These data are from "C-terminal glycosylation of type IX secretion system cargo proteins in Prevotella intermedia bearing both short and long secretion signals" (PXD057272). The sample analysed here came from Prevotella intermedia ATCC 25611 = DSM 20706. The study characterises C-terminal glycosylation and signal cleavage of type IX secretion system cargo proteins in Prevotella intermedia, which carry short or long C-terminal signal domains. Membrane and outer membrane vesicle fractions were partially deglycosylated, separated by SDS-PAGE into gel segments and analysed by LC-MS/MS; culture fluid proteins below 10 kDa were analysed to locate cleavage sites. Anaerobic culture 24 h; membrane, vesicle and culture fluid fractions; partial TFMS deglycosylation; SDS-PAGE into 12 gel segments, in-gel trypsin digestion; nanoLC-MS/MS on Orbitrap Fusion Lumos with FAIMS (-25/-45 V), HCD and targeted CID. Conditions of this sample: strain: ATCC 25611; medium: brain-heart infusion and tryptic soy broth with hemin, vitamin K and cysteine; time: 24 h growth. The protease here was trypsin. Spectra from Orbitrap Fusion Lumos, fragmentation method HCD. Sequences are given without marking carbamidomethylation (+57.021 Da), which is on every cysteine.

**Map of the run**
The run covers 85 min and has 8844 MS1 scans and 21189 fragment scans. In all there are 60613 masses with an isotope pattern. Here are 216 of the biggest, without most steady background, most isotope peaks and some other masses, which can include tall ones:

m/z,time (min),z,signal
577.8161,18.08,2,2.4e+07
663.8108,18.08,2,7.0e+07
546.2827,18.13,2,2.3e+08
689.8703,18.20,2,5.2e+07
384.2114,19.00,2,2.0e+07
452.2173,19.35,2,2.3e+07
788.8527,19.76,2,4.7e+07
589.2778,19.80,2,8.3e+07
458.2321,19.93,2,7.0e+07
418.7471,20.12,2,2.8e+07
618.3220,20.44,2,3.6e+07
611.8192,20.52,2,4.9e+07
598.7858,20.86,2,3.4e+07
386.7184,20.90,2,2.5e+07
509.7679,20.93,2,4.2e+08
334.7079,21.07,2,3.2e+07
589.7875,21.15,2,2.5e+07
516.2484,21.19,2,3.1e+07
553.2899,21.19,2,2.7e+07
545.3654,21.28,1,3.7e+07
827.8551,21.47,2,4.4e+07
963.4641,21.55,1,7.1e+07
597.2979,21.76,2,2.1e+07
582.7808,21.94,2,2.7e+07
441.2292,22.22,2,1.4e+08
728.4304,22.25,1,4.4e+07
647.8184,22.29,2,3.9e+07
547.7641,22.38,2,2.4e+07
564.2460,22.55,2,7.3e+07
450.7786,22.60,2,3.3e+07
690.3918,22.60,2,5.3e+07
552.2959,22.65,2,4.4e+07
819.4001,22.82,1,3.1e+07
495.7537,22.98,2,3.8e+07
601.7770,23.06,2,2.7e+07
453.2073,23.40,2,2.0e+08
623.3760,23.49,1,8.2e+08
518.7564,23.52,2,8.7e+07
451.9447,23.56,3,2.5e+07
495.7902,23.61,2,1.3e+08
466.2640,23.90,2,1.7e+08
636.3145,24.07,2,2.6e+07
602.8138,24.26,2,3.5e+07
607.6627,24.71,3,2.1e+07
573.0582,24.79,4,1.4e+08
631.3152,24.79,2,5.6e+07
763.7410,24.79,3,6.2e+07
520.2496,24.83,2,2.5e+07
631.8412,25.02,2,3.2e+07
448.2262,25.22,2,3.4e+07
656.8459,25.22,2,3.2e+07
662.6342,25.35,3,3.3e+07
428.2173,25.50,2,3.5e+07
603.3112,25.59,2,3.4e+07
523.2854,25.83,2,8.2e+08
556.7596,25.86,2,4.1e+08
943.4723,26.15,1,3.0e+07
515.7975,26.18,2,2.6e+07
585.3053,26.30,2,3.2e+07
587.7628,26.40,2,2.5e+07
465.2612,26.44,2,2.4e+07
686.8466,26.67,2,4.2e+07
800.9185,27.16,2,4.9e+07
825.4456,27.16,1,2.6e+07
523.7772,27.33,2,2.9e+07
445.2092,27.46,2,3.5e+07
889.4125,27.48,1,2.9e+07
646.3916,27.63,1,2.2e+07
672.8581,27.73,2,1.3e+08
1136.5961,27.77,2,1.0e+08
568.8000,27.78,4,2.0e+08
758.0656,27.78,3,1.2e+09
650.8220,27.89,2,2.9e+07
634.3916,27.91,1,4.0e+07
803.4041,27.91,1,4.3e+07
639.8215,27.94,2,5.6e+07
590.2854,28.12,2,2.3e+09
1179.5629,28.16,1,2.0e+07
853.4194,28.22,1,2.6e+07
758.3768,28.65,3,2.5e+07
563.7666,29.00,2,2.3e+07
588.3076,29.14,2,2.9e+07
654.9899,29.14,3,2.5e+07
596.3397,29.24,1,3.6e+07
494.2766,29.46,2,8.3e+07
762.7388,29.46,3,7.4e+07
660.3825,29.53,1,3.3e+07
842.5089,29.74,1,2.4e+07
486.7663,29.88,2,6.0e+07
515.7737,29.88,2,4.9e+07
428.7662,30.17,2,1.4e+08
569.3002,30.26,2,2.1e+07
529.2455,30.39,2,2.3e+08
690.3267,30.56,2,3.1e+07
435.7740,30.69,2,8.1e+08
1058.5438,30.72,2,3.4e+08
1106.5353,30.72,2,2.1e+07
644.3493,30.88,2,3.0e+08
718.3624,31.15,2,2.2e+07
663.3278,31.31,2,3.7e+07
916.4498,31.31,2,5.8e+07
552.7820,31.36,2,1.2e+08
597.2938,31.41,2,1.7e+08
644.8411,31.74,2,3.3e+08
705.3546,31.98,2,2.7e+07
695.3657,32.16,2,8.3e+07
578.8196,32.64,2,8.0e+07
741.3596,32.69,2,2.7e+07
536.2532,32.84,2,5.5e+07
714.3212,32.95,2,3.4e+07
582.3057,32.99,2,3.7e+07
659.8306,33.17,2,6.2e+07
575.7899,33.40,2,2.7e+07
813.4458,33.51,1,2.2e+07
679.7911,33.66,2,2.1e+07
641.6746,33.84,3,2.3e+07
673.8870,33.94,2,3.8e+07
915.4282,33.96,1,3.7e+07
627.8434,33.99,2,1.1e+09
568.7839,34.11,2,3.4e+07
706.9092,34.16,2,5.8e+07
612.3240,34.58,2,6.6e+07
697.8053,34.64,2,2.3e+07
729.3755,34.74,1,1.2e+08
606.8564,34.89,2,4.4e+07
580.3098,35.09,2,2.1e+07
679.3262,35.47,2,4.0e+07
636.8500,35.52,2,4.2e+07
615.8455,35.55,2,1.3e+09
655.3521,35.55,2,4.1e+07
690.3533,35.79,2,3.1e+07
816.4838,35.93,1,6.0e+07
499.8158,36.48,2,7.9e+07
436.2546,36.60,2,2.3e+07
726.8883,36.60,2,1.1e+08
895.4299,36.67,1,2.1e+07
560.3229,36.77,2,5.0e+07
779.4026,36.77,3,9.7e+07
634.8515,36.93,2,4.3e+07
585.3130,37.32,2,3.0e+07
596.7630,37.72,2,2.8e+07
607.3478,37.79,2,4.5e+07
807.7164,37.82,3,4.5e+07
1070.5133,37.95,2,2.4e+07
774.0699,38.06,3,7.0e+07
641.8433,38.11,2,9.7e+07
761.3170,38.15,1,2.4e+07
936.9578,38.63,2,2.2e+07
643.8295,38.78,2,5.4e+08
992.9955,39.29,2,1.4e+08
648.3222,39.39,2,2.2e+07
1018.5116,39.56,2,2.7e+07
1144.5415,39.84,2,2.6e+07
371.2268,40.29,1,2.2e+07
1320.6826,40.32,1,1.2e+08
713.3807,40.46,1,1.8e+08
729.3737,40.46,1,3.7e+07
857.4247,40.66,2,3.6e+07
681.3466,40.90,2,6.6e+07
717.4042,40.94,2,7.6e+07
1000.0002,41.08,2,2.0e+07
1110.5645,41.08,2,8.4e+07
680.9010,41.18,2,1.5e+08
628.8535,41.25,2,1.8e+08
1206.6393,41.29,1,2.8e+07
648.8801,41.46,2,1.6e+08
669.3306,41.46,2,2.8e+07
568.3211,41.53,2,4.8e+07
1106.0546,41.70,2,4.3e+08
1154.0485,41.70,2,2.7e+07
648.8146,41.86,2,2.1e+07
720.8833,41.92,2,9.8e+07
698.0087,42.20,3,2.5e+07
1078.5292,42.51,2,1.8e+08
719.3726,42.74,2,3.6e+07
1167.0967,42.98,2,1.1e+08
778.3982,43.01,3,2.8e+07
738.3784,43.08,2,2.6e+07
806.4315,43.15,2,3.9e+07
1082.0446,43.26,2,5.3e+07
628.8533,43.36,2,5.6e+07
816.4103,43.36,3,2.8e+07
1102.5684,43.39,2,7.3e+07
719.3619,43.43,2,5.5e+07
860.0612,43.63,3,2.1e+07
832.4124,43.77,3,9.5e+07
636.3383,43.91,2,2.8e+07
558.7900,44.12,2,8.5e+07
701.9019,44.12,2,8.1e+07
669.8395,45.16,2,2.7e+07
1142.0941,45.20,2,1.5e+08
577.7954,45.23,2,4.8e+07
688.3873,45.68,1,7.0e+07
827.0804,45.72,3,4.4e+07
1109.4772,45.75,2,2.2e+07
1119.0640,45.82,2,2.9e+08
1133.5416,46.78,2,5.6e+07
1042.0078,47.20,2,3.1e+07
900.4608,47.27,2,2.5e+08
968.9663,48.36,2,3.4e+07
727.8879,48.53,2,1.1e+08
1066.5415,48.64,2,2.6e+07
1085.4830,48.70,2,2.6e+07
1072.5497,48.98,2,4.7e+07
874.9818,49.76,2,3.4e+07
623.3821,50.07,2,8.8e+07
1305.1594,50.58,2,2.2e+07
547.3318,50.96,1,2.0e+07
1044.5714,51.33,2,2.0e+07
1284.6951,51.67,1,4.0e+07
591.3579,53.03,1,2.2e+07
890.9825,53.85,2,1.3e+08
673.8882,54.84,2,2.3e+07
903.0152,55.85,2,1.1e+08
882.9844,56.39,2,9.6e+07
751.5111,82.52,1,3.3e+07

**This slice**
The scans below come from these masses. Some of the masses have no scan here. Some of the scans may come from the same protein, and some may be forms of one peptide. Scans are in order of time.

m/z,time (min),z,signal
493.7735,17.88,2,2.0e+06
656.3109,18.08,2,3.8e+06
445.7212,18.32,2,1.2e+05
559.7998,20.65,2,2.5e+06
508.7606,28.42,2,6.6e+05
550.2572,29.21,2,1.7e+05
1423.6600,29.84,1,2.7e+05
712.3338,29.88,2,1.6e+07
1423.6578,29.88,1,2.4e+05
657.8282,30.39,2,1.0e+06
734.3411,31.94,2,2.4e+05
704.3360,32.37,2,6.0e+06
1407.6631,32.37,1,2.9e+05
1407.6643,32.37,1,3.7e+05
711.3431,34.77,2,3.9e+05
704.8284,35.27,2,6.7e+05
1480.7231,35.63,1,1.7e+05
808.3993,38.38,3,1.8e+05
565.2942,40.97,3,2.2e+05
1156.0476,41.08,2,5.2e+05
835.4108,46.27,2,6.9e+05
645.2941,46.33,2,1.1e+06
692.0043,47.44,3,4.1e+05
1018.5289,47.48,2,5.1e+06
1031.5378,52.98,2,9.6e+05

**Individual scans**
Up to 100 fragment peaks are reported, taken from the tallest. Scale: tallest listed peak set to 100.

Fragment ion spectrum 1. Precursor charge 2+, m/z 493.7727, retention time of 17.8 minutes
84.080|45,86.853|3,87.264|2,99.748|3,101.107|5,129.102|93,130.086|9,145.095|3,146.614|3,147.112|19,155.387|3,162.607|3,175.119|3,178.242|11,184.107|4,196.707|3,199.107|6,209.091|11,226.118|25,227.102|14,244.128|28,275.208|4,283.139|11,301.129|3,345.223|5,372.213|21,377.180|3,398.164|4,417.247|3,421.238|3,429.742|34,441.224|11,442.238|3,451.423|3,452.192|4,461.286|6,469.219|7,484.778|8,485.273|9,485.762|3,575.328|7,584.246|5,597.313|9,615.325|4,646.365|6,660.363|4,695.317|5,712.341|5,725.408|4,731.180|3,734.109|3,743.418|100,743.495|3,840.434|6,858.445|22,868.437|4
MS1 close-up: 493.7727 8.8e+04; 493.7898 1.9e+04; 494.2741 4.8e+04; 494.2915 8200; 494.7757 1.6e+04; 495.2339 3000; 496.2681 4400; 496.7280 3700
ID: KDPANWKK
P(correct): 99%
Lower-ranked matches: none
Protein: Orotate phosphoribosyltransferase (pyrE, A0A0H5B1T6)
Fragment matches: Imm-K-NH3 84.080 | a_1 101.107 | y_1-H2O 129.102 | y_1-NH3 130.086 | y_1 147.112 | b_2-H2O 226.118 | b_2-NH3 227.102 | b_2 244.128 | y_2 275.208 | PAN internal 283.139 | NW internal 301.129 | y_6 2+ 372.213 | DPAN internal 398.164 | y_3 461.286 | PANW internal 469.219 | y_4 575.328 | PANWK internal 597.313 | y_5 646.365 | b_6-NH3 695.317 | b_6 712.341 | y_6 743.418 | b_7 840.434 | y_7 858.445

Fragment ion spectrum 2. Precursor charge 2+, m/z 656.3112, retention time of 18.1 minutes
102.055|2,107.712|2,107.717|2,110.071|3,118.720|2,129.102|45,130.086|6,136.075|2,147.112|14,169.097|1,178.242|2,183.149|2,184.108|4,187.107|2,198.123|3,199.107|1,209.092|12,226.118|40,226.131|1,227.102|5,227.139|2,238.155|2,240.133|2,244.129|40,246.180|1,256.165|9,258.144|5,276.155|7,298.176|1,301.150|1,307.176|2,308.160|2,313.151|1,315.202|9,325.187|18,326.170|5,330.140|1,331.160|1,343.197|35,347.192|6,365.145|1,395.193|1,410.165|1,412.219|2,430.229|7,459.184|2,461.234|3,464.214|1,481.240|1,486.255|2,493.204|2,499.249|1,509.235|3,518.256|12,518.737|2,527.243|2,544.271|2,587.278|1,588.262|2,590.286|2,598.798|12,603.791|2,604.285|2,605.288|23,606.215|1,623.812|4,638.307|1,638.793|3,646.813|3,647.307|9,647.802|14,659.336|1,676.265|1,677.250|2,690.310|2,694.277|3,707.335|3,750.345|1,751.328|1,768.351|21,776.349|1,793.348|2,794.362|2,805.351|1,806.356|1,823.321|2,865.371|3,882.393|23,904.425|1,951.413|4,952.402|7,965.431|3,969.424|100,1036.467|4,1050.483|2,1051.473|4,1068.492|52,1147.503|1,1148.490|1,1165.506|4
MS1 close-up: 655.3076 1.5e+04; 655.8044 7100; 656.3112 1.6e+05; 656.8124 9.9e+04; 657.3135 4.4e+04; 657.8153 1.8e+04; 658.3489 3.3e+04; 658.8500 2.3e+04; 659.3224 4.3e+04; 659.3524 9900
ID: DKVSNYSGNAEK
P(correct): 99%
Lower-ranked matches: none
Protein: Copper resistance protein NlpE (CTI16_06605, A0A1P8JJZ6)
Fragment matches: Imm-E 102.055 | y_1-H2O 129.102 | y_1-NH3 130.086 | Imm-Y 136.075 | y_1 147.112 | VS-H2O internal 169.097 | VS internal 187.107 | b_2-H2O 226.118 | b_2-NH3 227.102 | b_2 244.129 | y_2-H2O 258.144 | y_2 276.155 | VSN internal 301.150 | a_3 315.202 | b_3-H2O 325.187 | b_3-NH3 326.170 | SGNA internal 330.140 | b_3 343.197 | y_3 347.192 | SNY internal 365.145 | b_4-H2O 412.219 | b_4 430.229 | y_4 461.234 | VSNY internal 464.214 | y_5 518.256 | b_10 2+ 518.737 | b_5-NH3 527.243 | b_5 544.271 | y_6-H2O 587.278 | y_6-NH3 588.262 | y_11-NH3 2+ 590.286 | y_11 2+ 598.798 | y_6 605.288 | p-H2O 2+ 647.307 | p-NH3 2+ 647.802 | b_6-NH3 690.310 | b_6 707.335 | y_7-H2O 750.345 | y_7-NH3 751.328 | y_7 768.351 | b_7-H2O 776.349 | b_7 794.362 | y_8-NH3 865.371 | y_8 882.393 | y_9-H2O 951.413 | y_9-NH3 952.402 | b_9 965.431 | y_9 969.424 | b_10 1036.467 | y_10-H2O 1050.483 | y_10-NH3 1051.473 | y_10 1068.492 | b_11-H2O 1147.503 | b_11-NH3 1148.490 | b_11 1165.506

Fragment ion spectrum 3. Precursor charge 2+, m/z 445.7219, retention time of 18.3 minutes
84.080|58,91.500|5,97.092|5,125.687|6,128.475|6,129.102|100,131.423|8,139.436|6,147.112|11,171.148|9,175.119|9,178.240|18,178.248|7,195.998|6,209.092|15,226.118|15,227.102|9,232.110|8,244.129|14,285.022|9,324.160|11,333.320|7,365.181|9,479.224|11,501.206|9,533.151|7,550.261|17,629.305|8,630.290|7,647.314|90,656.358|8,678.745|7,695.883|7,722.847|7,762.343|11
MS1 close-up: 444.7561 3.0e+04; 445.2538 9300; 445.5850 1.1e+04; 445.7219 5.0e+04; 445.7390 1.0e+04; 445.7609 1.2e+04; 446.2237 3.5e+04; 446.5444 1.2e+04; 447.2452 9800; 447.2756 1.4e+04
Relative to scan 1, the neutral mass is about 96.10 Da lighter. The peaks in common include that scan's b_2 and y_1. Shifted by that mass, divided by the ion's charge: scan 1's y_3 to 365.181 (y_2 here), y_4 to 479.224 (y_3 here), y_5 to 550.261 (y_4 here), y_6 to 647.314 (y_5 here), y_6 2+ to 324.160 (y_5 2+ here).
ID: KDPANW[+31.9898]K
P(correct): 90%
Lower-ranked matches: none
Protein: Orotate phosphoribosyltransferase (pyrE, A0A0H5B1T6)
Fragment matches: Imm-K-NH3 84.080 | y_1-H2O 129.102 | y_1 147.112 | b_2-H2O 226.118 | b_2-NH3 227.102 | b_2 244.129 | y_5 2+ 324.160 | y_2 365.181 | y_3 479.224 | PANW[+31.9898] internal 501.206 | y_4 550.261 | y_5-NH3 630.290 | y_5 647.314 | y_6 762.343

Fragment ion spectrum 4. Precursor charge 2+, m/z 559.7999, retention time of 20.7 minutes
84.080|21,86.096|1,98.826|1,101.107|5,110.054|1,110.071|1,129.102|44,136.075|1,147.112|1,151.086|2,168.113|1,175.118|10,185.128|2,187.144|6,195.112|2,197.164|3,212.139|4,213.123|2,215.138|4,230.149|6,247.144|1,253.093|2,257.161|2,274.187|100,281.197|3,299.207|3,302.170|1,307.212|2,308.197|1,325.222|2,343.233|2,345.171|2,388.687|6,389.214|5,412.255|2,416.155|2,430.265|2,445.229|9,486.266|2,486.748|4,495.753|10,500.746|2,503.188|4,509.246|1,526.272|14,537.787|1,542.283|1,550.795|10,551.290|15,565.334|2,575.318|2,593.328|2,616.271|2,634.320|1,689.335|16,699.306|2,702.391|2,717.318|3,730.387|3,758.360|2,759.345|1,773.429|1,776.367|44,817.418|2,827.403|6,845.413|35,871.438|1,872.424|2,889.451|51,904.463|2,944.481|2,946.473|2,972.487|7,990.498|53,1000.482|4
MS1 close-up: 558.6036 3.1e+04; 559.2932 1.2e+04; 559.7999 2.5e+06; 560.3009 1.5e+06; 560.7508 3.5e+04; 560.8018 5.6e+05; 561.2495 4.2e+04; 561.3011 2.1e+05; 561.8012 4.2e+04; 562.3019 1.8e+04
ID: KTLSYHDVR
P(correct): 99%
Lower-ranked matches: none
Protein: Orotate phosphoribosyltransferase (pyrE, A0A0H5B1T6)
Fragment matches: Imm-K-NH3 84.080 | Imm-L/I 86.096 | a_1 101.107 | Imm-H 110.071 | Imm-Y 136.075 | y_1 175.118 | TL-CO internal 187.144 | b_2-H2O 212.139 | b_2-NH3 213.123 | TL internal 215.138 | b_2 230.149 | HD internal 253.093 | y_2-NH3 257.161 | y_2 274.187 | TLS internal 302.170 | b_3-H2O 325.222 | b_3 343.233 | y_5 2+ 345.171 | y_6 2+ 388.687 | y_3 389.214 | b_4-H2O 412.255 | YHD internal 416.155 | b_4 430.265 | y_7 2+ 445.229 | y_8-H2O 2+ 486.748 | y_8 2+ 495.753 | SYHD internal 503.188 | y_4-NH3 509.246 | y_4 526.272 | p-H2O 2+ 550.795 | p-NH3 2+ 551.290 | a_5 565.334 | b_5-H2O 575.318 | b_5 593.328 | y_5 689.335 | a_6 702.391 | b_6 730.387 | y_6-H2O 758.360 | y_6-NH3 759.345 | y_6 776.367 | a_7 817.418 | b_7-H2O 827.403 | b_7 845.413 | y_7-H2O 871.438 | y_7-NH3 872.424 | y_7 889.451 | b_8 944.481 | y_8-H2O 972.487 | y_8 990.498

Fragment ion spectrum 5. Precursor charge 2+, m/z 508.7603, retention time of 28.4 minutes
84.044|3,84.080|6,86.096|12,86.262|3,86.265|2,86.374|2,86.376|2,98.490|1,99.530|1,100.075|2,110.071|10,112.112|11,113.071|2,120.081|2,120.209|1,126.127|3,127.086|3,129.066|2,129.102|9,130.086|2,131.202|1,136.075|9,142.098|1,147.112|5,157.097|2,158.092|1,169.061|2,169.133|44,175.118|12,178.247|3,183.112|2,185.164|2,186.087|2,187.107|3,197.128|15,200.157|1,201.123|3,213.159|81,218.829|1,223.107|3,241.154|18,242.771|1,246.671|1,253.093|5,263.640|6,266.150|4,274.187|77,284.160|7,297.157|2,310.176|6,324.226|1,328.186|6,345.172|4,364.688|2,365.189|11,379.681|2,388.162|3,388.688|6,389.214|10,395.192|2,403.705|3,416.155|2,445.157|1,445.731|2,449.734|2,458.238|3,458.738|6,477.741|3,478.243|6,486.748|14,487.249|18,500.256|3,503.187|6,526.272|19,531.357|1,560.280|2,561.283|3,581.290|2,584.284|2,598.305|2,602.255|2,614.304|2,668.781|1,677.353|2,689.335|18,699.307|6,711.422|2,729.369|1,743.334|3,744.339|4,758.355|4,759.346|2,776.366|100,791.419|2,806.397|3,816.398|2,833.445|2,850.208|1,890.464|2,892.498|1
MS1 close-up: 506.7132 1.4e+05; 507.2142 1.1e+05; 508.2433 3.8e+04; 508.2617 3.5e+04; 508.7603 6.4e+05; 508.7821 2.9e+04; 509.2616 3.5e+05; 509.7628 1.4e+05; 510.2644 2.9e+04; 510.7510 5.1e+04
ID: [+26.0157]-TLSYHDVR
P(correct): 40%
Lower-ranked matches: none
Protein: Orotate phosphoribosyltransferase (pyrE, A0A0H5B1T6), if the peptide is right
Fragment matches: Imm-L/I 86.096 | a_1 100.075 | Imm-H 110.071 | Imm-Y 136.075 | y_1-NH3 158.092 | y_1 175.118 | LS-H2O internal 183.112 | LS internal 201.123 | a_2 213.159 | b_2 241.154 | HD internal 253.093 | y_4 2+ 263.640 | y_2 274.187 | b_3-H2O 310.176 | b_3 328.186 | y_5 2+ 345.172 | y_6-H2O 2+ 379.681 | SYH internal 388.162 | y_6 2+ 388.688 | y_3 389.214 | YHD internal 416.155 | SYHD internal 503.187 | y_4 526.272 | y_5 689.335 | b_6 743.334 | y_6-H2O 758.355 | y_6-NH3 759.346 | y_6 776.366

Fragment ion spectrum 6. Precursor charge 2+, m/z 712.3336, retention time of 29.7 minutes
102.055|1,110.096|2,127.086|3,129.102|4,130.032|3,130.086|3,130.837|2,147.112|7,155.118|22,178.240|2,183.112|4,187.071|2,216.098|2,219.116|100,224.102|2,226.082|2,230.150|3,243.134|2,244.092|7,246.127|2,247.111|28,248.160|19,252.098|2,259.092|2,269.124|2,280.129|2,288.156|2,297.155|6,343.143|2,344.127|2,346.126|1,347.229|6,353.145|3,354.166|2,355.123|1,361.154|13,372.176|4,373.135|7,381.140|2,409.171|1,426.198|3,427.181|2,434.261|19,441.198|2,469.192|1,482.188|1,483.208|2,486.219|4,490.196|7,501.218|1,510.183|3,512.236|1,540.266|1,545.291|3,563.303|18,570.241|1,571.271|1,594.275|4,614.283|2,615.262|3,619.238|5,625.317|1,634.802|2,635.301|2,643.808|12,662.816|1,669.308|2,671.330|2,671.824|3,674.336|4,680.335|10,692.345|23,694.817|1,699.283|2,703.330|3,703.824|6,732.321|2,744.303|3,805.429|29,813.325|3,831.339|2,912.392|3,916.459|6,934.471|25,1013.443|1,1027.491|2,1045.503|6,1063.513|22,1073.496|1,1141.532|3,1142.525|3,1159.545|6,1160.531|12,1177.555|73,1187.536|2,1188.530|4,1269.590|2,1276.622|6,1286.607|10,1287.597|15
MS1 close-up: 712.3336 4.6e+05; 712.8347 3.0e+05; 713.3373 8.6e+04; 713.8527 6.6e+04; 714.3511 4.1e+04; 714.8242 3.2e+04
ID: M[+15.9949]VNEELEESVTK
P(correct): 99%
Lower-ranked matches: none
Protein: Copper resistance protein NlpE (CTI16_06605, A0A1P8JJZ6)
Fragment matches: Imm-E 102.055 | y_1-H2O 129.102 | y_1-NH3 130.086 | y_1 147.112 | b_2-CH4SO 183.112 | NE-CO internal 216.098 | a_2 219.116 | NE-H2O internal 226.082 | y_2-H2O 230.150 | EL internal 243.134 | NE internal 244.092 | b_2 247.111 | y_2 248.160 | EE internal 259.092 | SVT internal 288.156 | b_3-CH4SO 297.155 | b_3-H2O 343.143 | b_3-NH3 344.127 | EES internal 346.126 | y_3 347.229 | EEL-H2O internal 354.166 | NEE-H2O internal 355.123 | b_3 361.154 | EEL internal 372.176 | NEE internal 373.135 | b_4-CH4SO 426.198 | y_4 434.261 | NEEL internal 486.219 | b_4 490.196 | EELE internal 501.218 | y_5-H2O 545.291 | y_5 563.303 | b_5 619.238 | y_6-H2O 674.336 | p-CH4SO 2+ 680.335 | y_6 692.345 | p-H2O 2+ 703.330 | p-NH3 2+ 703.824 | b_6 732.321 | y_7 805.429 | y_8-H2O 916.459 | y_8 934.471 | b_9-CH4SO 1013.443 | y_9-H2O 1045.503 | y_9 1063.513 | y_10-H2O 1159.545 | y_10-NH3 1160.531 | y_10 1177.555 | y_11 1276.622

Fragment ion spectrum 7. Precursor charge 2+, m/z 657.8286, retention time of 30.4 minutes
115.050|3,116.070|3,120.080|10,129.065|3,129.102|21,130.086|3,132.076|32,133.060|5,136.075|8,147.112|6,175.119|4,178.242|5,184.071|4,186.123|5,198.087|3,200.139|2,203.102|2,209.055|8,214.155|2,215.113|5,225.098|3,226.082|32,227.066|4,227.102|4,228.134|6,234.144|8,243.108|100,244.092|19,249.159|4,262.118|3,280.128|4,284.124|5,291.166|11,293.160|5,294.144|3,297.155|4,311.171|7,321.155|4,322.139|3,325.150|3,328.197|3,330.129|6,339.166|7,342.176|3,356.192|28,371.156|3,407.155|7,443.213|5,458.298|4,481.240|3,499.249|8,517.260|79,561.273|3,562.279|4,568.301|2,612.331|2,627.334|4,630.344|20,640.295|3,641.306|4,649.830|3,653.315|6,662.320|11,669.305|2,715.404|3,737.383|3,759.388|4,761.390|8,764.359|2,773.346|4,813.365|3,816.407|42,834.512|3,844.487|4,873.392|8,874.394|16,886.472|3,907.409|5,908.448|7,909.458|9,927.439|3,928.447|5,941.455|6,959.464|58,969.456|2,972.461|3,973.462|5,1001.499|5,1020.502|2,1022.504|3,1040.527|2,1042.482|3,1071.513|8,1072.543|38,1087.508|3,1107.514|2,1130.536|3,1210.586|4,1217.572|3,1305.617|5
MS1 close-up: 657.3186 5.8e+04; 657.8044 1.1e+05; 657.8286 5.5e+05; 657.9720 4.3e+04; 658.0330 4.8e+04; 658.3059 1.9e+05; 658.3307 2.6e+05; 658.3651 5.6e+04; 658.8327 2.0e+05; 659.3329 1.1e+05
ID: NQIE[+14.0157]GELPEGSK
P(correct): 90%
Lower-ranked matches: none
Protein: Orotate phosphoribosyltransferase (pyrE, A0A0H5B1T6)
Fragment matches: y_1-H2O 129.102 | y_1-NH3 130.086 | y_1 147.112 | a_2 215.113 | b_2-H2O 225.098 | b_2-NH3 226.082 | PE internal 227.102 | y_2 234.144 | b_2 243.108 | PEG internal 284.124 | y_3 291.166 | a_3 328.197 | E[+14.0157]GE internal 330.129 | b_3-NH3 339.166 | b_3 356.192 | PEGS internal 371.156 | IE[+14.0157]GE internal 443.213 | b_4-H2O 481.240 | b_4 499.249 | y_5 517.260 | y_6-H2O 612.331 | y_6 630.344 | y_7 759.388 | y_8 816.407 | y_9-H2O 941.455 | y_9 959.464 | y_10 1072.543

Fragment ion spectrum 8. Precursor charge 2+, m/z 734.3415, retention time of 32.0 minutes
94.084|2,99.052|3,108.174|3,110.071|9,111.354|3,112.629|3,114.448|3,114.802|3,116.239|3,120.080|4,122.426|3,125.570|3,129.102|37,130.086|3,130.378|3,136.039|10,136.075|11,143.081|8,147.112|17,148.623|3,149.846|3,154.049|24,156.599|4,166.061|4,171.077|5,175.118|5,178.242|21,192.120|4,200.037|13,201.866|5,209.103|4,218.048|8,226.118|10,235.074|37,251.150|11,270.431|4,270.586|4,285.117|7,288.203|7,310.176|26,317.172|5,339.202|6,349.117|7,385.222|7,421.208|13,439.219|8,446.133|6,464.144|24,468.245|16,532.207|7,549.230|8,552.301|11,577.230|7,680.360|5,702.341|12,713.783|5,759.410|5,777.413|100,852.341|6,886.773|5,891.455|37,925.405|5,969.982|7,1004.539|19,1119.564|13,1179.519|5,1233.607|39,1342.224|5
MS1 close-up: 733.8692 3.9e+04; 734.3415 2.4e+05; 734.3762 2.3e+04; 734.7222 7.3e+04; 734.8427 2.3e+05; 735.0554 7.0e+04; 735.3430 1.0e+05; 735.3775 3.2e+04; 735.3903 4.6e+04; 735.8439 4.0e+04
ID: SM[+15.9949]NDLNPQLEYK
P(correct): 99%
Lower-ranked matches: none
Protein: GldJ (porK, A0A0H5BME7)
Fragment matches: y_1-H2O 129.102 | y_1-NH3 130.086 | Imm-Y 136.075 | y_1 147.112 | b_2-CH4SO 171.077 | PQ internal 226.118 | b_2 235.074 | b_3-CH4SO 285.117 | y_2 310.176 | PQL internal 339.202 | b_3 349.117 | y_3-H2O 421.208 | y_3 439.219 | b_4-H2O 446.133 | b_4 464.144 | PQLE internal 468.245 | a_5 549.230 | y_4 552.301 | b_5 577.230 | y_5 680.360 | p-CH4SO 2+ 702.341 | y_6 777.413 | y_7 891.455 | y_8 1004.539 | y_9 1119.564 | y_10 1233.607

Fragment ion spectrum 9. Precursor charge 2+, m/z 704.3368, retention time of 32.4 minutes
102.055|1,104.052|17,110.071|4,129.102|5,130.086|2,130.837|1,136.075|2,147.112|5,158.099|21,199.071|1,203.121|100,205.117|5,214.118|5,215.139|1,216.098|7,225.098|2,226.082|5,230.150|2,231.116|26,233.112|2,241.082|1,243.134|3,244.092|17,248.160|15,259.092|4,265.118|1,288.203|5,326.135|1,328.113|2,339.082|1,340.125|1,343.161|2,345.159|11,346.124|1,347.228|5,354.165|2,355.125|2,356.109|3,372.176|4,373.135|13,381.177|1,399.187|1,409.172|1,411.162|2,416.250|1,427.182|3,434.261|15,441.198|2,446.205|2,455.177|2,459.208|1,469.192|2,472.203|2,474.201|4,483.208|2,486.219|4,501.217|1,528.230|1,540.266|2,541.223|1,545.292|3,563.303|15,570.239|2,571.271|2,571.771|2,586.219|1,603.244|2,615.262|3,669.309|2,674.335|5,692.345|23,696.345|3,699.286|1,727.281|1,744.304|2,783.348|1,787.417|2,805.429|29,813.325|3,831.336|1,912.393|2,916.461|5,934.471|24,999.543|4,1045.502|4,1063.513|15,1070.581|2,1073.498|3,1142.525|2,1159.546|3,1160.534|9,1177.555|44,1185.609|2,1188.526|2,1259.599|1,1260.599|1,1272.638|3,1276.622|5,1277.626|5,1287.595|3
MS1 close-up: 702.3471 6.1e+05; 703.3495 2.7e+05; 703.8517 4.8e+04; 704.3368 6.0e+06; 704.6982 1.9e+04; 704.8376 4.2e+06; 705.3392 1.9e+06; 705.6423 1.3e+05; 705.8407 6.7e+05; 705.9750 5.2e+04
Against scan 6, this peptide measures about 15.99 Da lighter. The peaks in common include that scan's y_4, y_5, y_6, y_7, y_8, y_9, y_10 and y_11. Shifted by that mass: scan 6's b_2 to 231.116, b_3 to 345.159, b_4 to 474.201, b_5 to 603.244.
ID: MVNEELEESVTK
P(correct): 99%
Lower-ranked matches: none
Protein: Copper resistance protein NlpE (CTI16_06605, A0A1P8JJZ6)
Fragment matches: Imm-E 102.055 | Imm-M 104.052 | y_1-H2O 129.102 | y_1-NH3 130.086 | y_1 147.112 | a_2 203.121 | VN internal 214.118 | EL-CO internal 215.139 | NE-CO internal 216.098 | NE-H2O internal 226.082 | y_2-H2O 230.150 | b_2 231.116 | EE-H2O internal 241.082 | EL internal 243.134 | NE internal 244.092 | y_2 248.160 | EE internal 259.092 | EES-H2O internal 328.113 | VNE internal 343.161 | b_3 345.159 | EES internal 346.124 | y_3 347.228 | EEL-H2O internal 354.165 | NEE-H2O internal 355.125 | EEL internal 372.176 | NEE internal 373.135 | y_4-H2O 416.250 | y_4 434.261 | a_4 446.205 | LEES internal 459.208 | VNEE internal 472.203 | b_4 474.201 | NEEL internal 486.219 | EELE internal 501.217 | y_5-H2O 545.292 | y_5 563.303 | b_5-NH3 586.219 | b_5 603.244 | y_6-H2O 674.335 | y_6 692.345 | y_7-H2O 787.417 | y_7 805.429 | y_8-H2O 916.461 | y_8 934.471 | y_9-H2O 1045.502 | y_9 1063.513 | y_10-H2O 1159.546 | y_10 1177.555 | y_11-NH3 1259.599 | y_11-NH3 13C 1260.599 | y_11 1276.622 | y_11 13C 1277.626

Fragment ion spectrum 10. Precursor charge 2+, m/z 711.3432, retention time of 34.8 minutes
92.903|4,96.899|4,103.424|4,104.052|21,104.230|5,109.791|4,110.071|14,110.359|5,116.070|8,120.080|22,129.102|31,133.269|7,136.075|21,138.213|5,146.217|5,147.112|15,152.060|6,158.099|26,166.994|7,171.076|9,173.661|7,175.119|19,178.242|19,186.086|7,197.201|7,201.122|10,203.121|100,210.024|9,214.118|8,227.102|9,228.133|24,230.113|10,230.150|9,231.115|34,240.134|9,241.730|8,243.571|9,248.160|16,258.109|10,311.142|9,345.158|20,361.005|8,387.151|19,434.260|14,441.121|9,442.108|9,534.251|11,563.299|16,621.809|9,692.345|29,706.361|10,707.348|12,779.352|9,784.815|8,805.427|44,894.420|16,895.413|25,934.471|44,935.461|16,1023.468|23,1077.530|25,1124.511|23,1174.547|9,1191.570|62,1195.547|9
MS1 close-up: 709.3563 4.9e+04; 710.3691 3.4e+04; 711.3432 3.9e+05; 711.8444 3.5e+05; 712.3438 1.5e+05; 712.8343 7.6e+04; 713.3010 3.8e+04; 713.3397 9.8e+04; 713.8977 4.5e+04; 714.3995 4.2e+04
Against scan 9, this peptide measures about 14.01 Da heavier. Recurring here: that scan's b_3, y_1, y_2, y_4, y_5, y_6, y_7 and y_8. Shifted by that mass: scan 9's y_9 to 1077.530, y_10 to 1191.570.
ID: MVNE[+14.0157]ELEESVTK
P(correct): 90%
Lower-ranked matches: none
Protein: Copper resistance protein NlpE (CTI16_06605, A0A1P8JJZ6)
Fragment matches: Imm-M 104.052 | y_1-H2O 129.102 | y_1 147.112 | VT internal 201.122 | a_2 203.121 | VN internal 214.118 | NE[+14.0157]-CO internal 230.113 | y_2-H2O 230.150 | b_2 231.115 | y_2 248.160 | NE[+14.0157] internal 258.109 | b_3 345.158 | NE[+14.0157]E internal 387.151 | y_4 434.260 | y_5 563.299 | y_6 692.345 | y_7 805.427 | y_8 934.471 | y_9 1077.530 | y_10 1191.570

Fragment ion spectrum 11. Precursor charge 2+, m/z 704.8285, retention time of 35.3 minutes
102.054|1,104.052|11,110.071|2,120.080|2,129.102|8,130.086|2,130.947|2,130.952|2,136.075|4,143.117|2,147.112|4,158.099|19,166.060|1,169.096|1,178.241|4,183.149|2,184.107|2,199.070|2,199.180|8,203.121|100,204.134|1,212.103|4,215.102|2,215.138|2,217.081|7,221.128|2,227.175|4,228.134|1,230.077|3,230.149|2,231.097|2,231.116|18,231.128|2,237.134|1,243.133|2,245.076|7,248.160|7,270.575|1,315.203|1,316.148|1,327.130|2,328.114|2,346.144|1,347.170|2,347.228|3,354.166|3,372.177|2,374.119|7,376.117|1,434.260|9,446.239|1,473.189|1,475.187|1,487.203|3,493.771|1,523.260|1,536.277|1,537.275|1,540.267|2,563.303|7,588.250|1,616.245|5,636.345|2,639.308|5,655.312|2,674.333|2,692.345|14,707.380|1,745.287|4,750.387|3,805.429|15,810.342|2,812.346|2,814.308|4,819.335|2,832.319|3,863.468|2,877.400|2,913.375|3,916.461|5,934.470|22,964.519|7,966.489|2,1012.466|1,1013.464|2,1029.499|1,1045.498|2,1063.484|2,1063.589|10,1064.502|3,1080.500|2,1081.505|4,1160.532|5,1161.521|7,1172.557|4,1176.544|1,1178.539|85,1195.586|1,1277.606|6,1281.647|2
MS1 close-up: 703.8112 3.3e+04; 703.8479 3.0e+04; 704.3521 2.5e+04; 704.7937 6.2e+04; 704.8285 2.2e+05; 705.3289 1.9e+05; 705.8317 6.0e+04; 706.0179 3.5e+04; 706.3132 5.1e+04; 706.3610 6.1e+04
Compared with scan 9, this peptide measures about 0.98 Da heavier. The peaks in common include that scan's y_1, y_2, y_3, y_4, y_5, y_6, y_7 and y_8. Moved by the same mass: that scan's b_3 to 346.144, b_4 to 475.187, y_10 to 1178.539, y_11 to 1277.606.
ID: MVN[+0.9840]EELEESVTK
P(correct): 99%
Lower-ranked matches: none
Protein: Copper resistance protein NlpE (CTI16_06605, A0A1P8JJZ6)
Fragment matches: Imm-E 102.054 | Imm-M 104.052 | y_1-H2O 129.102 | y_1-NH3 130.086 | y_1 147.112 | ES-H2O internal 199.070 | a_2 203.121 | VN[+0.9840] internal 215.102 | EL-CO internal 215.138 | ES internal 217.081 | y_2-H2O 230.149 | b_2 231.116 | EL internal 243.133 | N[+0.9840]E internal 245.076 | y_2 248.160 | ESV internal 316.148 | b_3 346.144 | y_3 347.228 | EEL-H2O internal 354.166 | EEL internal 372.177 | N[+0.9840]EE internal 374.119 | y_4 434.260 | VN[+0.9840]EE internal 473.189 | b_4 475.187 | N[+0.9840]EEL internal 487.203 | y_9-H2O 2+ 523.260 | y_5 563.303 | y_11 2+ 639.308 | y_6-H2O 674.333 | y_6 692.345 | y_7 805.429 | y_8-H2O 916.461 | y_8 934.470 | y_9-H2O 1045.498 | y_10-H2O 1160.532 | y_10 1178.539 | y_11 1277.606

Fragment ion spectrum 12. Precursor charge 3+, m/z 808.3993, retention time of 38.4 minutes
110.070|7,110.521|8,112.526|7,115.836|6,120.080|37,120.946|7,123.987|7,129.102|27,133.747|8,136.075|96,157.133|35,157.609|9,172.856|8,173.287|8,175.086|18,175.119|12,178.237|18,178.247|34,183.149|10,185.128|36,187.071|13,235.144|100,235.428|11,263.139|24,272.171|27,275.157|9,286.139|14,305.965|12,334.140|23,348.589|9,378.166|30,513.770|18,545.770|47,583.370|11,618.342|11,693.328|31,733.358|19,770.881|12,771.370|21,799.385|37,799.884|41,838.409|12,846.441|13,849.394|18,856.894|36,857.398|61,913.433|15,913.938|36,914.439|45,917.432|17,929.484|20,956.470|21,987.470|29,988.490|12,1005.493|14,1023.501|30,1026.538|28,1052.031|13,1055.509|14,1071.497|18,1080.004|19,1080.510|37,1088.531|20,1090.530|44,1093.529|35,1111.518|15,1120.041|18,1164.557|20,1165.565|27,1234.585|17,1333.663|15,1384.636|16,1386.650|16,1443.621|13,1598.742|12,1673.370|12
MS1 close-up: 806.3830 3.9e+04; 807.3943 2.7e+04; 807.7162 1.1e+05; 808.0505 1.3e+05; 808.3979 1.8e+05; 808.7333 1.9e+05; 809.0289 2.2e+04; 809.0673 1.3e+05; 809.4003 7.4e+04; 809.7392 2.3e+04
ID: ALETGYINKEDVPM[+15.9949]LDEWRK
P(correct): 90%
Lower-ranked matches: none
Protein: Orotate phosphoribosyltransferase (pyrE, A0A0H5B1T6)
Fragment matches: y_1-H2O 129.102 | Imm-Y 136.075 | a_2 157.133 | b_2 185.128 | y_8-CH4SO 2+ 513.770 | y_8 2+ 545.770 | y_4 618.342 | y_5 733.358 | y_13 2+ 838.409 | y_6 846.441 | y_7-CH4SO 929.484 | y_8-CH4SO 1026.538 | y_17 2+ 1055.509 | y_8 1090.530 | y_18-NH3 2+ 1111.518 | y_18 2+ 1120.041 | b_11 1234.585 | b_12 1333.663

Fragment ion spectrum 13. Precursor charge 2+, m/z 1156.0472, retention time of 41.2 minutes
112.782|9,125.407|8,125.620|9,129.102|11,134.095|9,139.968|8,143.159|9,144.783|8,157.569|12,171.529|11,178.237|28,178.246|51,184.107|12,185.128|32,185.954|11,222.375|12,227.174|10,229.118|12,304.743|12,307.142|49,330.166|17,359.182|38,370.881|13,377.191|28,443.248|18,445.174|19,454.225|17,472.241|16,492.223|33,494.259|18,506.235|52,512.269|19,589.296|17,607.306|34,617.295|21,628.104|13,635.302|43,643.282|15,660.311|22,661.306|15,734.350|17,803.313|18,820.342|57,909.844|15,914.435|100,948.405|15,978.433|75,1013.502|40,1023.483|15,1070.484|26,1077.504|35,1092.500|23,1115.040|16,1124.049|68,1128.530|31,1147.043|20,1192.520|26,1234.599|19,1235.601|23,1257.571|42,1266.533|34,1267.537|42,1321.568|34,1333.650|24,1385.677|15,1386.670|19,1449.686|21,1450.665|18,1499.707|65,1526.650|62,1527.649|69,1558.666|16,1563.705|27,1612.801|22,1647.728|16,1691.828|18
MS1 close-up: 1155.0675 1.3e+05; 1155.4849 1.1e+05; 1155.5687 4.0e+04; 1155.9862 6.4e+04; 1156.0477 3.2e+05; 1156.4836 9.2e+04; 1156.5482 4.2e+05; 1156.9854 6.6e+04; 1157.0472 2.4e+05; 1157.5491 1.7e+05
Compared with scan 12, this peptide measures about 112.10 Da lighter. Shared peaks include scan 12's b_2, b_11 and b_12. Moved by the same mass: that scan's y_4 to 506.235 (y_3 here), y_6 to 734.350 (y_5 here), y_8 to 978.433 (y_7 here).
ID: ALETGYINKEDVPM[+15.9949]LDEW[+15.9949]R
P(correct): 70%
Lower-ranked matches: none
Protein: Orotate phosphoribosyltransferase (pyrE, A0A0H5B1T6), if the peptide is right
Fragment matches: b_2 185.128 | y_2-H2O 359.182 | y_2 377.191 | b_5-H2O 454.225 | b_5 472.241 | y_3 506.235 | a_6 607.306 | b_6-H2O 617.295 | b_6 635.302 | y_5 734.350 | y_7-CH4SO 914.435 | y_7 978.433 | y_8-CH4SO 1013.502 | y_8 1077.504 | p-CH4SO 2+ 1124.049 | y_9-CH4SO 1128.530 | p-H2O 2+ 1147.043 | y_9 1192.520 | b_11 1234.599 | b_11 13C 1235.601 | y_10-CH4SO 1257.571 | y_10 1321.568 | b_12 1333.650 | y_11 1449.686 | y_12-CH4SO 1499.707 | y_12 1563.705 | y_13-CH4SO 1612.801

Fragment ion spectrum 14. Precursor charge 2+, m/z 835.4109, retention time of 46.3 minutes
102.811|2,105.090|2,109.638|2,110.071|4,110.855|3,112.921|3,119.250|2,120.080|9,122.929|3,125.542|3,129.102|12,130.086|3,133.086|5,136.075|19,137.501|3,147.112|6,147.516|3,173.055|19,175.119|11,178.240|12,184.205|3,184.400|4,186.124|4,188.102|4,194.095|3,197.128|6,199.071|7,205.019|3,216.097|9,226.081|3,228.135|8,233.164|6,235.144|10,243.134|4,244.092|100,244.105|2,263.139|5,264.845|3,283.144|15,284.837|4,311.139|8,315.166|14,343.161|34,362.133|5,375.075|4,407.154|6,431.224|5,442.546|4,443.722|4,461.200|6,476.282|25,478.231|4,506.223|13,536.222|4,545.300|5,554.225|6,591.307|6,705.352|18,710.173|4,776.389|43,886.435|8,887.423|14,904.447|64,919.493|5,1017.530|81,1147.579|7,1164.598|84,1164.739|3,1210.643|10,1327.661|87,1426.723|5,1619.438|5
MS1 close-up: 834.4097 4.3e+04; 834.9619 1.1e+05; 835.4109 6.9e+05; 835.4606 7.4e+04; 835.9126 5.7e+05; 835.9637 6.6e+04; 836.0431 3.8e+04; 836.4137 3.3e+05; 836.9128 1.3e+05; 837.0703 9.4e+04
ID: DGAVYFLQANDSTLR
P(correct): 99%
Lower-ranked matches: none
Protein: Copper resistance protein NlpE (CTI16_06605, A0A1P8JJZ6)
Fragment matches: Imm-F 120.080 | Imm-Y 136.075 | b_2 173.055 | y_1 175.119 | a_3 216.097 | b_3-H2O 226.081 | GAV internal 228.135 | VY-CO internal 235.144 | b_3 244.092 | VY internal 263.139 | YF-CO internal 283.144 | YF internal 311.139 | a_4 315.166 | b_4 343.161 | y_8-H2O 2+ 443.722 | y_4 476.282 | a_5 478.231 | b_5 506.223 | y_5 591.307 | y_6 705.352 | y_7 776.389 | y_8-H2O 886.435 | y_8-NH3 887.423 | y_8 904.447 | y_9 1017.530 | y_10-NH3 1147.579 | y_10 1164.598 | y_11 1327.661 | y_12 1426.723

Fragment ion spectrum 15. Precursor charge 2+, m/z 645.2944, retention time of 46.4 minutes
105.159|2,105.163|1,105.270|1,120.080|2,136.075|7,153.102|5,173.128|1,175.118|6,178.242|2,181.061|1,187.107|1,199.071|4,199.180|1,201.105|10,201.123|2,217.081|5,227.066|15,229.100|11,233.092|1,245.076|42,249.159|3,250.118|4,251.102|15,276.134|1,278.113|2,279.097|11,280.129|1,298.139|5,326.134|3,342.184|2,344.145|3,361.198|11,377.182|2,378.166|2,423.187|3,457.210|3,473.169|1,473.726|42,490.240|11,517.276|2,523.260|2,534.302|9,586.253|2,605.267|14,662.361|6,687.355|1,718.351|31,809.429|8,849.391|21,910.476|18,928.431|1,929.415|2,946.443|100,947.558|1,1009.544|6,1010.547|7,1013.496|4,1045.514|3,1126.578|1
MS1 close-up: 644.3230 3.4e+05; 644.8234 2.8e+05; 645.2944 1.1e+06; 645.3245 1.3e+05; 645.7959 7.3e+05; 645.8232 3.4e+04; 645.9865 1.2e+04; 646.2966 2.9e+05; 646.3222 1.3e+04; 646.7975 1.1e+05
ID: EDVPMLDEWR
P(correct): 99%
Lower-ranked matches: none
Protein: Orotate phosphoribosyltransferase (pyrE, A0A0H5B1T6)
Fragment matches: y_1 175.118 | PM-CO internal 201.105 | a_2 217.081 | b_2-H2O 227.066 | PM internal 229.100 | b_2 245.076 | b_3-H2O 326.134 | PML internal 342.184 | b_3 344.145 | y_2 361.198 | b_4-H2O 423.187 | PMLD internal 457.210 | y_7 2+ 473.726 | y_3 490.240 | y_8 2+ 523.260 | PMLDE internal 586.253 | y_4 605.267 | y_5 718.351 | y_6 849.391 | y_7-H2O 928.431 | y_7-NH3 929.415 | y_7 946.443 | y_8 1045.514

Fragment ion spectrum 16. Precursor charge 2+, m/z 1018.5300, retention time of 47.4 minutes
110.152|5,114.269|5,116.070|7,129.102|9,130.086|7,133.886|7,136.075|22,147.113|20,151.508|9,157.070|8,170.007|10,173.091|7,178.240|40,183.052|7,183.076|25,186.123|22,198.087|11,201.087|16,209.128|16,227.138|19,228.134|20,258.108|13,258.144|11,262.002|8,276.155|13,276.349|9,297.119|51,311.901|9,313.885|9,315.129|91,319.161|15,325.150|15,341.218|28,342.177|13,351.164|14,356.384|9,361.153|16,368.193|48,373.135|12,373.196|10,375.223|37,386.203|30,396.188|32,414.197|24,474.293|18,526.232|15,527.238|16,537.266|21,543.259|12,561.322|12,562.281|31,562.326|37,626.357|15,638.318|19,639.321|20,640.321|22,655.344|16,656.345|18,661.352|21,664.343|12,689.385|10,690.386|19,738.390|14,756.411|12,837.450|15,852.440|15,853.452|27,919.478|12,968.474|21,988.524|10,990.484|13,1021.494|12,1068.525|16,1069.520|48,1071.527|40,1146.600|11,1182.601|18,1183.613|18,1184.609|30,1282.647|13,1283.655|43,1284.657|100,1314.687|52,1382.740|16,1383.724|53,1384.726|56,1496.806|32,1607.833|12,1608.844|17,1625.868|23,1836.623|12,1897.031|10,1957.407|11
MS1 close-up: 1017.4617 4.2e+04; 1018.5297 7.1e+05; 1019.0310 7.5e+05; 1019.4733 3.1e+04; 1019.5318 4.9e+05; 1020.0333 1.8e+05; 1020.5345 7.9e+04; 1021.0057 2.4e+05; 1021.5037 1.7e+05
ID: EANVQLVTLTDYQSVVEK
P(correct): 99%
Lower-ranked matches: none
Protein: Orotate phosphoribosyltransferase (pyrE, A0A0H5B1T6)
Fragment matches: y_1-H2O 129.102 | y_1-NH3 130.086 | Imm-Y 136.075 | y_1 147.113 | a_2 173.091 | b_2-H2O 183.076 | b_2 201.087 | y_2-H2O 258.144 | y_2 276.155 | b_3-H2O 297.119 | b_3 315.129 | VQL internal 341.218 | NVQ internal 342.177 | y_3 375.223 | a_4 386.203 | b_4-H2O 396.188 | b_4 414.197 | y_4 474.293 | y_5 561.322 | b_6-NH3 638.318 | b_6 655.344 | y_6 689.385 | b_8-H2O 837.450 | y_7 852.440 | y_9 1068.525 | b_11 1184.609 | y_11 1282.647

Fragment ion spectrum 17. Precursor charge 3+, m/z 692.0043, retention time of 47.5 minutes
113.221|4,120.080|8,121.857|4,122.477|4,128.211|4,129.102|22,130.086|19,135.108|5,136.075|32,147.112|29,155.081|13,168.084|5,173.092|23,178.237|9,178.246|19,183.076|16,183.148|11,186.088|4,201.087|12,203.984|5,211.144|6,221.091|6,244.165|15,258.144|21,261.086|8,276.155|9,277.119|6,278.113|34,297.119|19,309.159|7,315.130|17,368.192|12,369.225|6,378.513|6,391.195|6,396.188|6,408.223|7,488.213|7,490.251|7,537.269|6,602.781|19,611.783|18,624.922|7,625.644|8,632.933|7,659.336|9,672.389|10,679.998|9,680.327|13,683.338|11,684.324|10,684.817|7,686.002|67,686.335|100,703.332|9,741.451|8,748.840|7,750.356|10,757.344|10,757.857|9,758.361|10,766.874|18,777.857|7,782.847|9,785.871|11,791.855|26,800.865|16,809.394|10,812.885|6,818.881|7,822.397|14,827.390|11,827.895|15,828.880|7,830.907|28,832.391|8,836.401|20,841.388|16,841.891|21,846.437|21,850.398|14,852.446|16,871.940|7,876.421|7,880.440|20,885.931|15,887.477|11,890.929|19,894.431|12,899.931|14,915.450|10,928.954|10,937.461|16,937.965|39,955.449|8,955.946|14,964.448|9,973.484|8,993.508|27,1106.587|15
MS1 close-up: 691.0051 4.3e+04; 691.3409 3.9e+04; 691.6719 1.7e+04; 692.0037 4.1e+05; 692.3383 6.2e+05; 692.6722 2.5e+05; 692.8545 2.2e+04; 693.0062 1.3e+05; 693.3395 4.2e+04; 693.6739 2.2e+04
ID: EANVQLVTLTDYQSVVEK + a calcium ion in place of two protons (+37.947 Da) (site open)
P(correct): 40%
Lower-ranked matches: none
Protein: Orotate phosphoribosyltransferase (pyrE, A0A0H5B1T6), if the peptide is right
Fragment matches: y_1-H2O 129.102 | y_1-NH3 130.086 | Imm-Y 136.075 | y_1 147.112 | a_2 173.092 | b_2-H2O 183.076 | b_2 201.087 | y_2-H2O 258.144 | y_2 276.155 | b_3-H2O 297.119 | b_3 315.130 | b_4-H2O 396.188 | p-H2O 3+ 686.002 | p-NH3 3+ 686.335 | y_13-NH3 2+ 758.361 | y_13 2+ 766.874 | y_14-NH3 2+ 822.397 | y_14 2+ 830.907 | y_7 852.446 | y_15 2+ 880.440 | y_16-NH3 2+ 928.954 | y_16 2+ 937.461

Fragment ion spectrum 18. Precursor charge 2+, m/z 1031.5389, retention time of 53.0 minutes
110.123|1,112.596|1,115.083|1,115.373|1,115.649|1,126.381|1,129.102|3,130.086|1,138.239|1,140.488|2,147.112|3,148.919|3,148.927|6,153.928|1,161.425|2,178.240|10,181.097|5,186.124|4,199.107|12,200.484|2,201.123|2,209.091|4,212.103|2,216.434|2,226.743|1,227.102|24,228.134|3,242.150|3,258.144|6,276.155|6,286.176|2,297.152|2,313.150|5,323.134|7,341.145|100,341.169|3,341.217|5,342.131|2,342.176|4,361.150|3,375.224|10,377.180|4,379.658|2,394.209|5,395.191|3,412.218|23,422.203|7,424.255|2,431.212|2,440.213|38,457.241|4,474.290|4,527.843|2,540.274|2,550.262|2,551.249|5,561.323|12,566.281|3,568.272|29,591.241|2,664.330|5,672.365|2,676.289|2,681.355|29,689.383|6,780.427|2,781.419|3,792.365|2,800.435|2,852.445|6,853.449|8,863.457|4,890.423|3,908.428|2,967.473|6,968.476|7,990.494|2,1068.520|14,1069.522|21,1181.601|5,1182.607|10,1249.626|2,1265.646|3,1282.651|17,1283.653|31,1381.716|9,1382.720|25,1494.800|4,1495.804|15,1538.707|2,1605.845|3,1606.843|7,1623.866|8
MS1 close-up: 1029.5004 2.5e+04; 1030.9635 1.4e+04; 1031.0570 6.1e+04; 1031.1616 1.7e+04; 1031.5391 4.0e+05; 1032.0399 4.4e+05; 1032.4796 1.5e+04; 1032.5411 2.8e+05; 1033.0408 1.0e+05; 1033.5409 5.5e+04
Compared with scan 16, the neutral mass is about 26.02 Da heavier. The peaks in common include scan 16's y_2, y_3, y_4, y_5, y_6, y_7, y_9 and y_11. Moved by the same mass: that scan's b_2 to 227.102, b_3 to 341.145, b_4 to 440.213, b_6 to 681.355.
ID: [+26.0157]-EANVQLVTLTDYQSVVEK
P(correct): 90%
Lower-ranked matches: none
Protein: Orotate phosphoribosyltransferase (pyrE, A0A0H5B1T6)
Fragment matches: y_1-H2O 129.102 | y_1-NH3 130.086 | y_1 147.112 | a_2 199.107 | VT internal 201.123 | b_2-H2O 209.091 | b_2 227.102 | VQ internal 228.134 | QL internal 242.150 | y_2-H2O 258.144 | y_2 276.155 | SVV internal 286.176 | a_3 313.150 | b_3-H2O 323.134 | b_3 341.145 | VQL internal 341.217 | NVQ internal 342.176 | y_3 375.224 | a_4 412.218 | b_4-H2O 422.203 | TLTD internal 431.212 | b_4 440.213 | y_4 474.290 | a_5 540.274 | b_5-H2O 550.262 | b_5-NH3 551.249 | y_5 561.323 | b_5 568.272 | b_6-NH3 664.330 | b_6 681.355 | y_6 689.383 | b_7 780.427 | y_7 852.445 | b_8-H2O 863.457 | y_8 967.473 | y_9 1068.520 | y_10 1181.601 | y_11 1282.651 | y_12 1381.716 | y_13 1494.800 | y_14-NH3 1605.845

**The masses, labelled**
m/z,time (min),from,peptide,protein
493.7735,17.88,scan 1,KDPANWKK,pyrE
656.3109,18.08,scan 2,DKVSNYSGNAEK,Copper resistance protein NlpE (A0A1P8JJZ6)
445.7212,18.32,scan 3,KDPANW[+31.9898]K,pyrE
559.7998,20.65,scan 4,KTLSYHDVR,pyrE
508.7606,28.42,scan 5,[+26.0157]-TLSYHDVR (only a guess),"pyrE, if the peptide is right"
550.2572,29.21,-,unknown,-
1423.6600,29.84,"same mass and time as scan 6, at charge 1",M[+15.9949]VNEELEESVTK,Copper resistance protein NlpE (A0A1P8JJZ6)
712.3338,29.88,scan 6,M[+15.9949]VNEELEESVTK,Copper resistance protein NlpE (A0A1P8JJZ6)
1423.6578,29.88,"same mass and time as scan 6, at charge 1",M[+15.9949]VNEELEESVTK,Copper resistance protein NlpE (A0A1P8JJZ6)
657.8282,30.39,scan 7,NQIE[+14.0157]GELPEGSK,pyrE
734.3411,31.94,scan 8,SM[+15.9949]NDLNPQLEYK,porK
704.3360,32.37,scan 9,MVNEELEESVTK,Copper resistance protein NlpE (A0A1P8JJZ6)
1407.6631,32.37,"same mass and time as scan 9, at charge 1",MVNEELEESVTK,Copper resistance protein NlpE (A0A1P8JJZ6)
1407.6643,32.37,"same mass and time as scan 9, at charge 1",MVNEELEESVTK,Copper resistance protein NlpE (A0A1P8JJZ6)
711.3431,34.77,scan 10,MVNE[+14.0157]ELEESVTK,Copper resistance protein NlpE (A0A1P8JJZ6)
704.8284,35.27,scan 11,MVN[+0.9840]EELEESVTK,Copper resistance protein NlpE (A0A1P8JJZ6)
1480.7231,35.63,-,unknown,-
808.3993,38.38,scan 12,ALETGYINKEDVPM[+15.9949]LDEWRK,pyrE
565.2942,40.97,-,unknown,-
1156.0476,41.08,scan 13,ALETGYINKEDVPM[+15.9949]LDEW[+15.9949]R (uncertain),"pyrE, if the peptide is right"
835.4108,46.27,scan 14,DGAVYFLQANDSTLR,Copper resistance protein NlpE (A0A1P8JJZ6)
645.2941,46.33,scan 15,EDVPMLDEWR,pyrE
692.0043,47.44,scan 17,EANVQLVTLTDYQSVVEK + a calcium ion in place of two protons (+37.947 Da) (site open) (only a guess),"pyrE, if the peptide is right"
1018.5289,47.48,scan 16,EANVQLVTLTDYQSVVEK,pyrE
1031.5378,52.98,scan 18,[+26.0157]-EANVQLVTLTDYQSVVEK,pyrE

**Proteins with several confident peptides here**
- Scans 1, 3, 4, 7, 12, 15, 16 and 18: 7 peptides of Orotate phosphoribosyltransferase (pyrE, A0A0H5B1T6). These scans cover residues 42-50, 107-118 and 166-210 of its 210 residues. Scans 5, 13 and 17 may belong here too.
- Scans 2, 6, 9, 10, 11 and 14: 3 peptides of Copper resistance protein NlpE (CTI16_06605, A0A1P8JJZ6). These scans cover residues 84-95 and 115-141 of its 151 residues.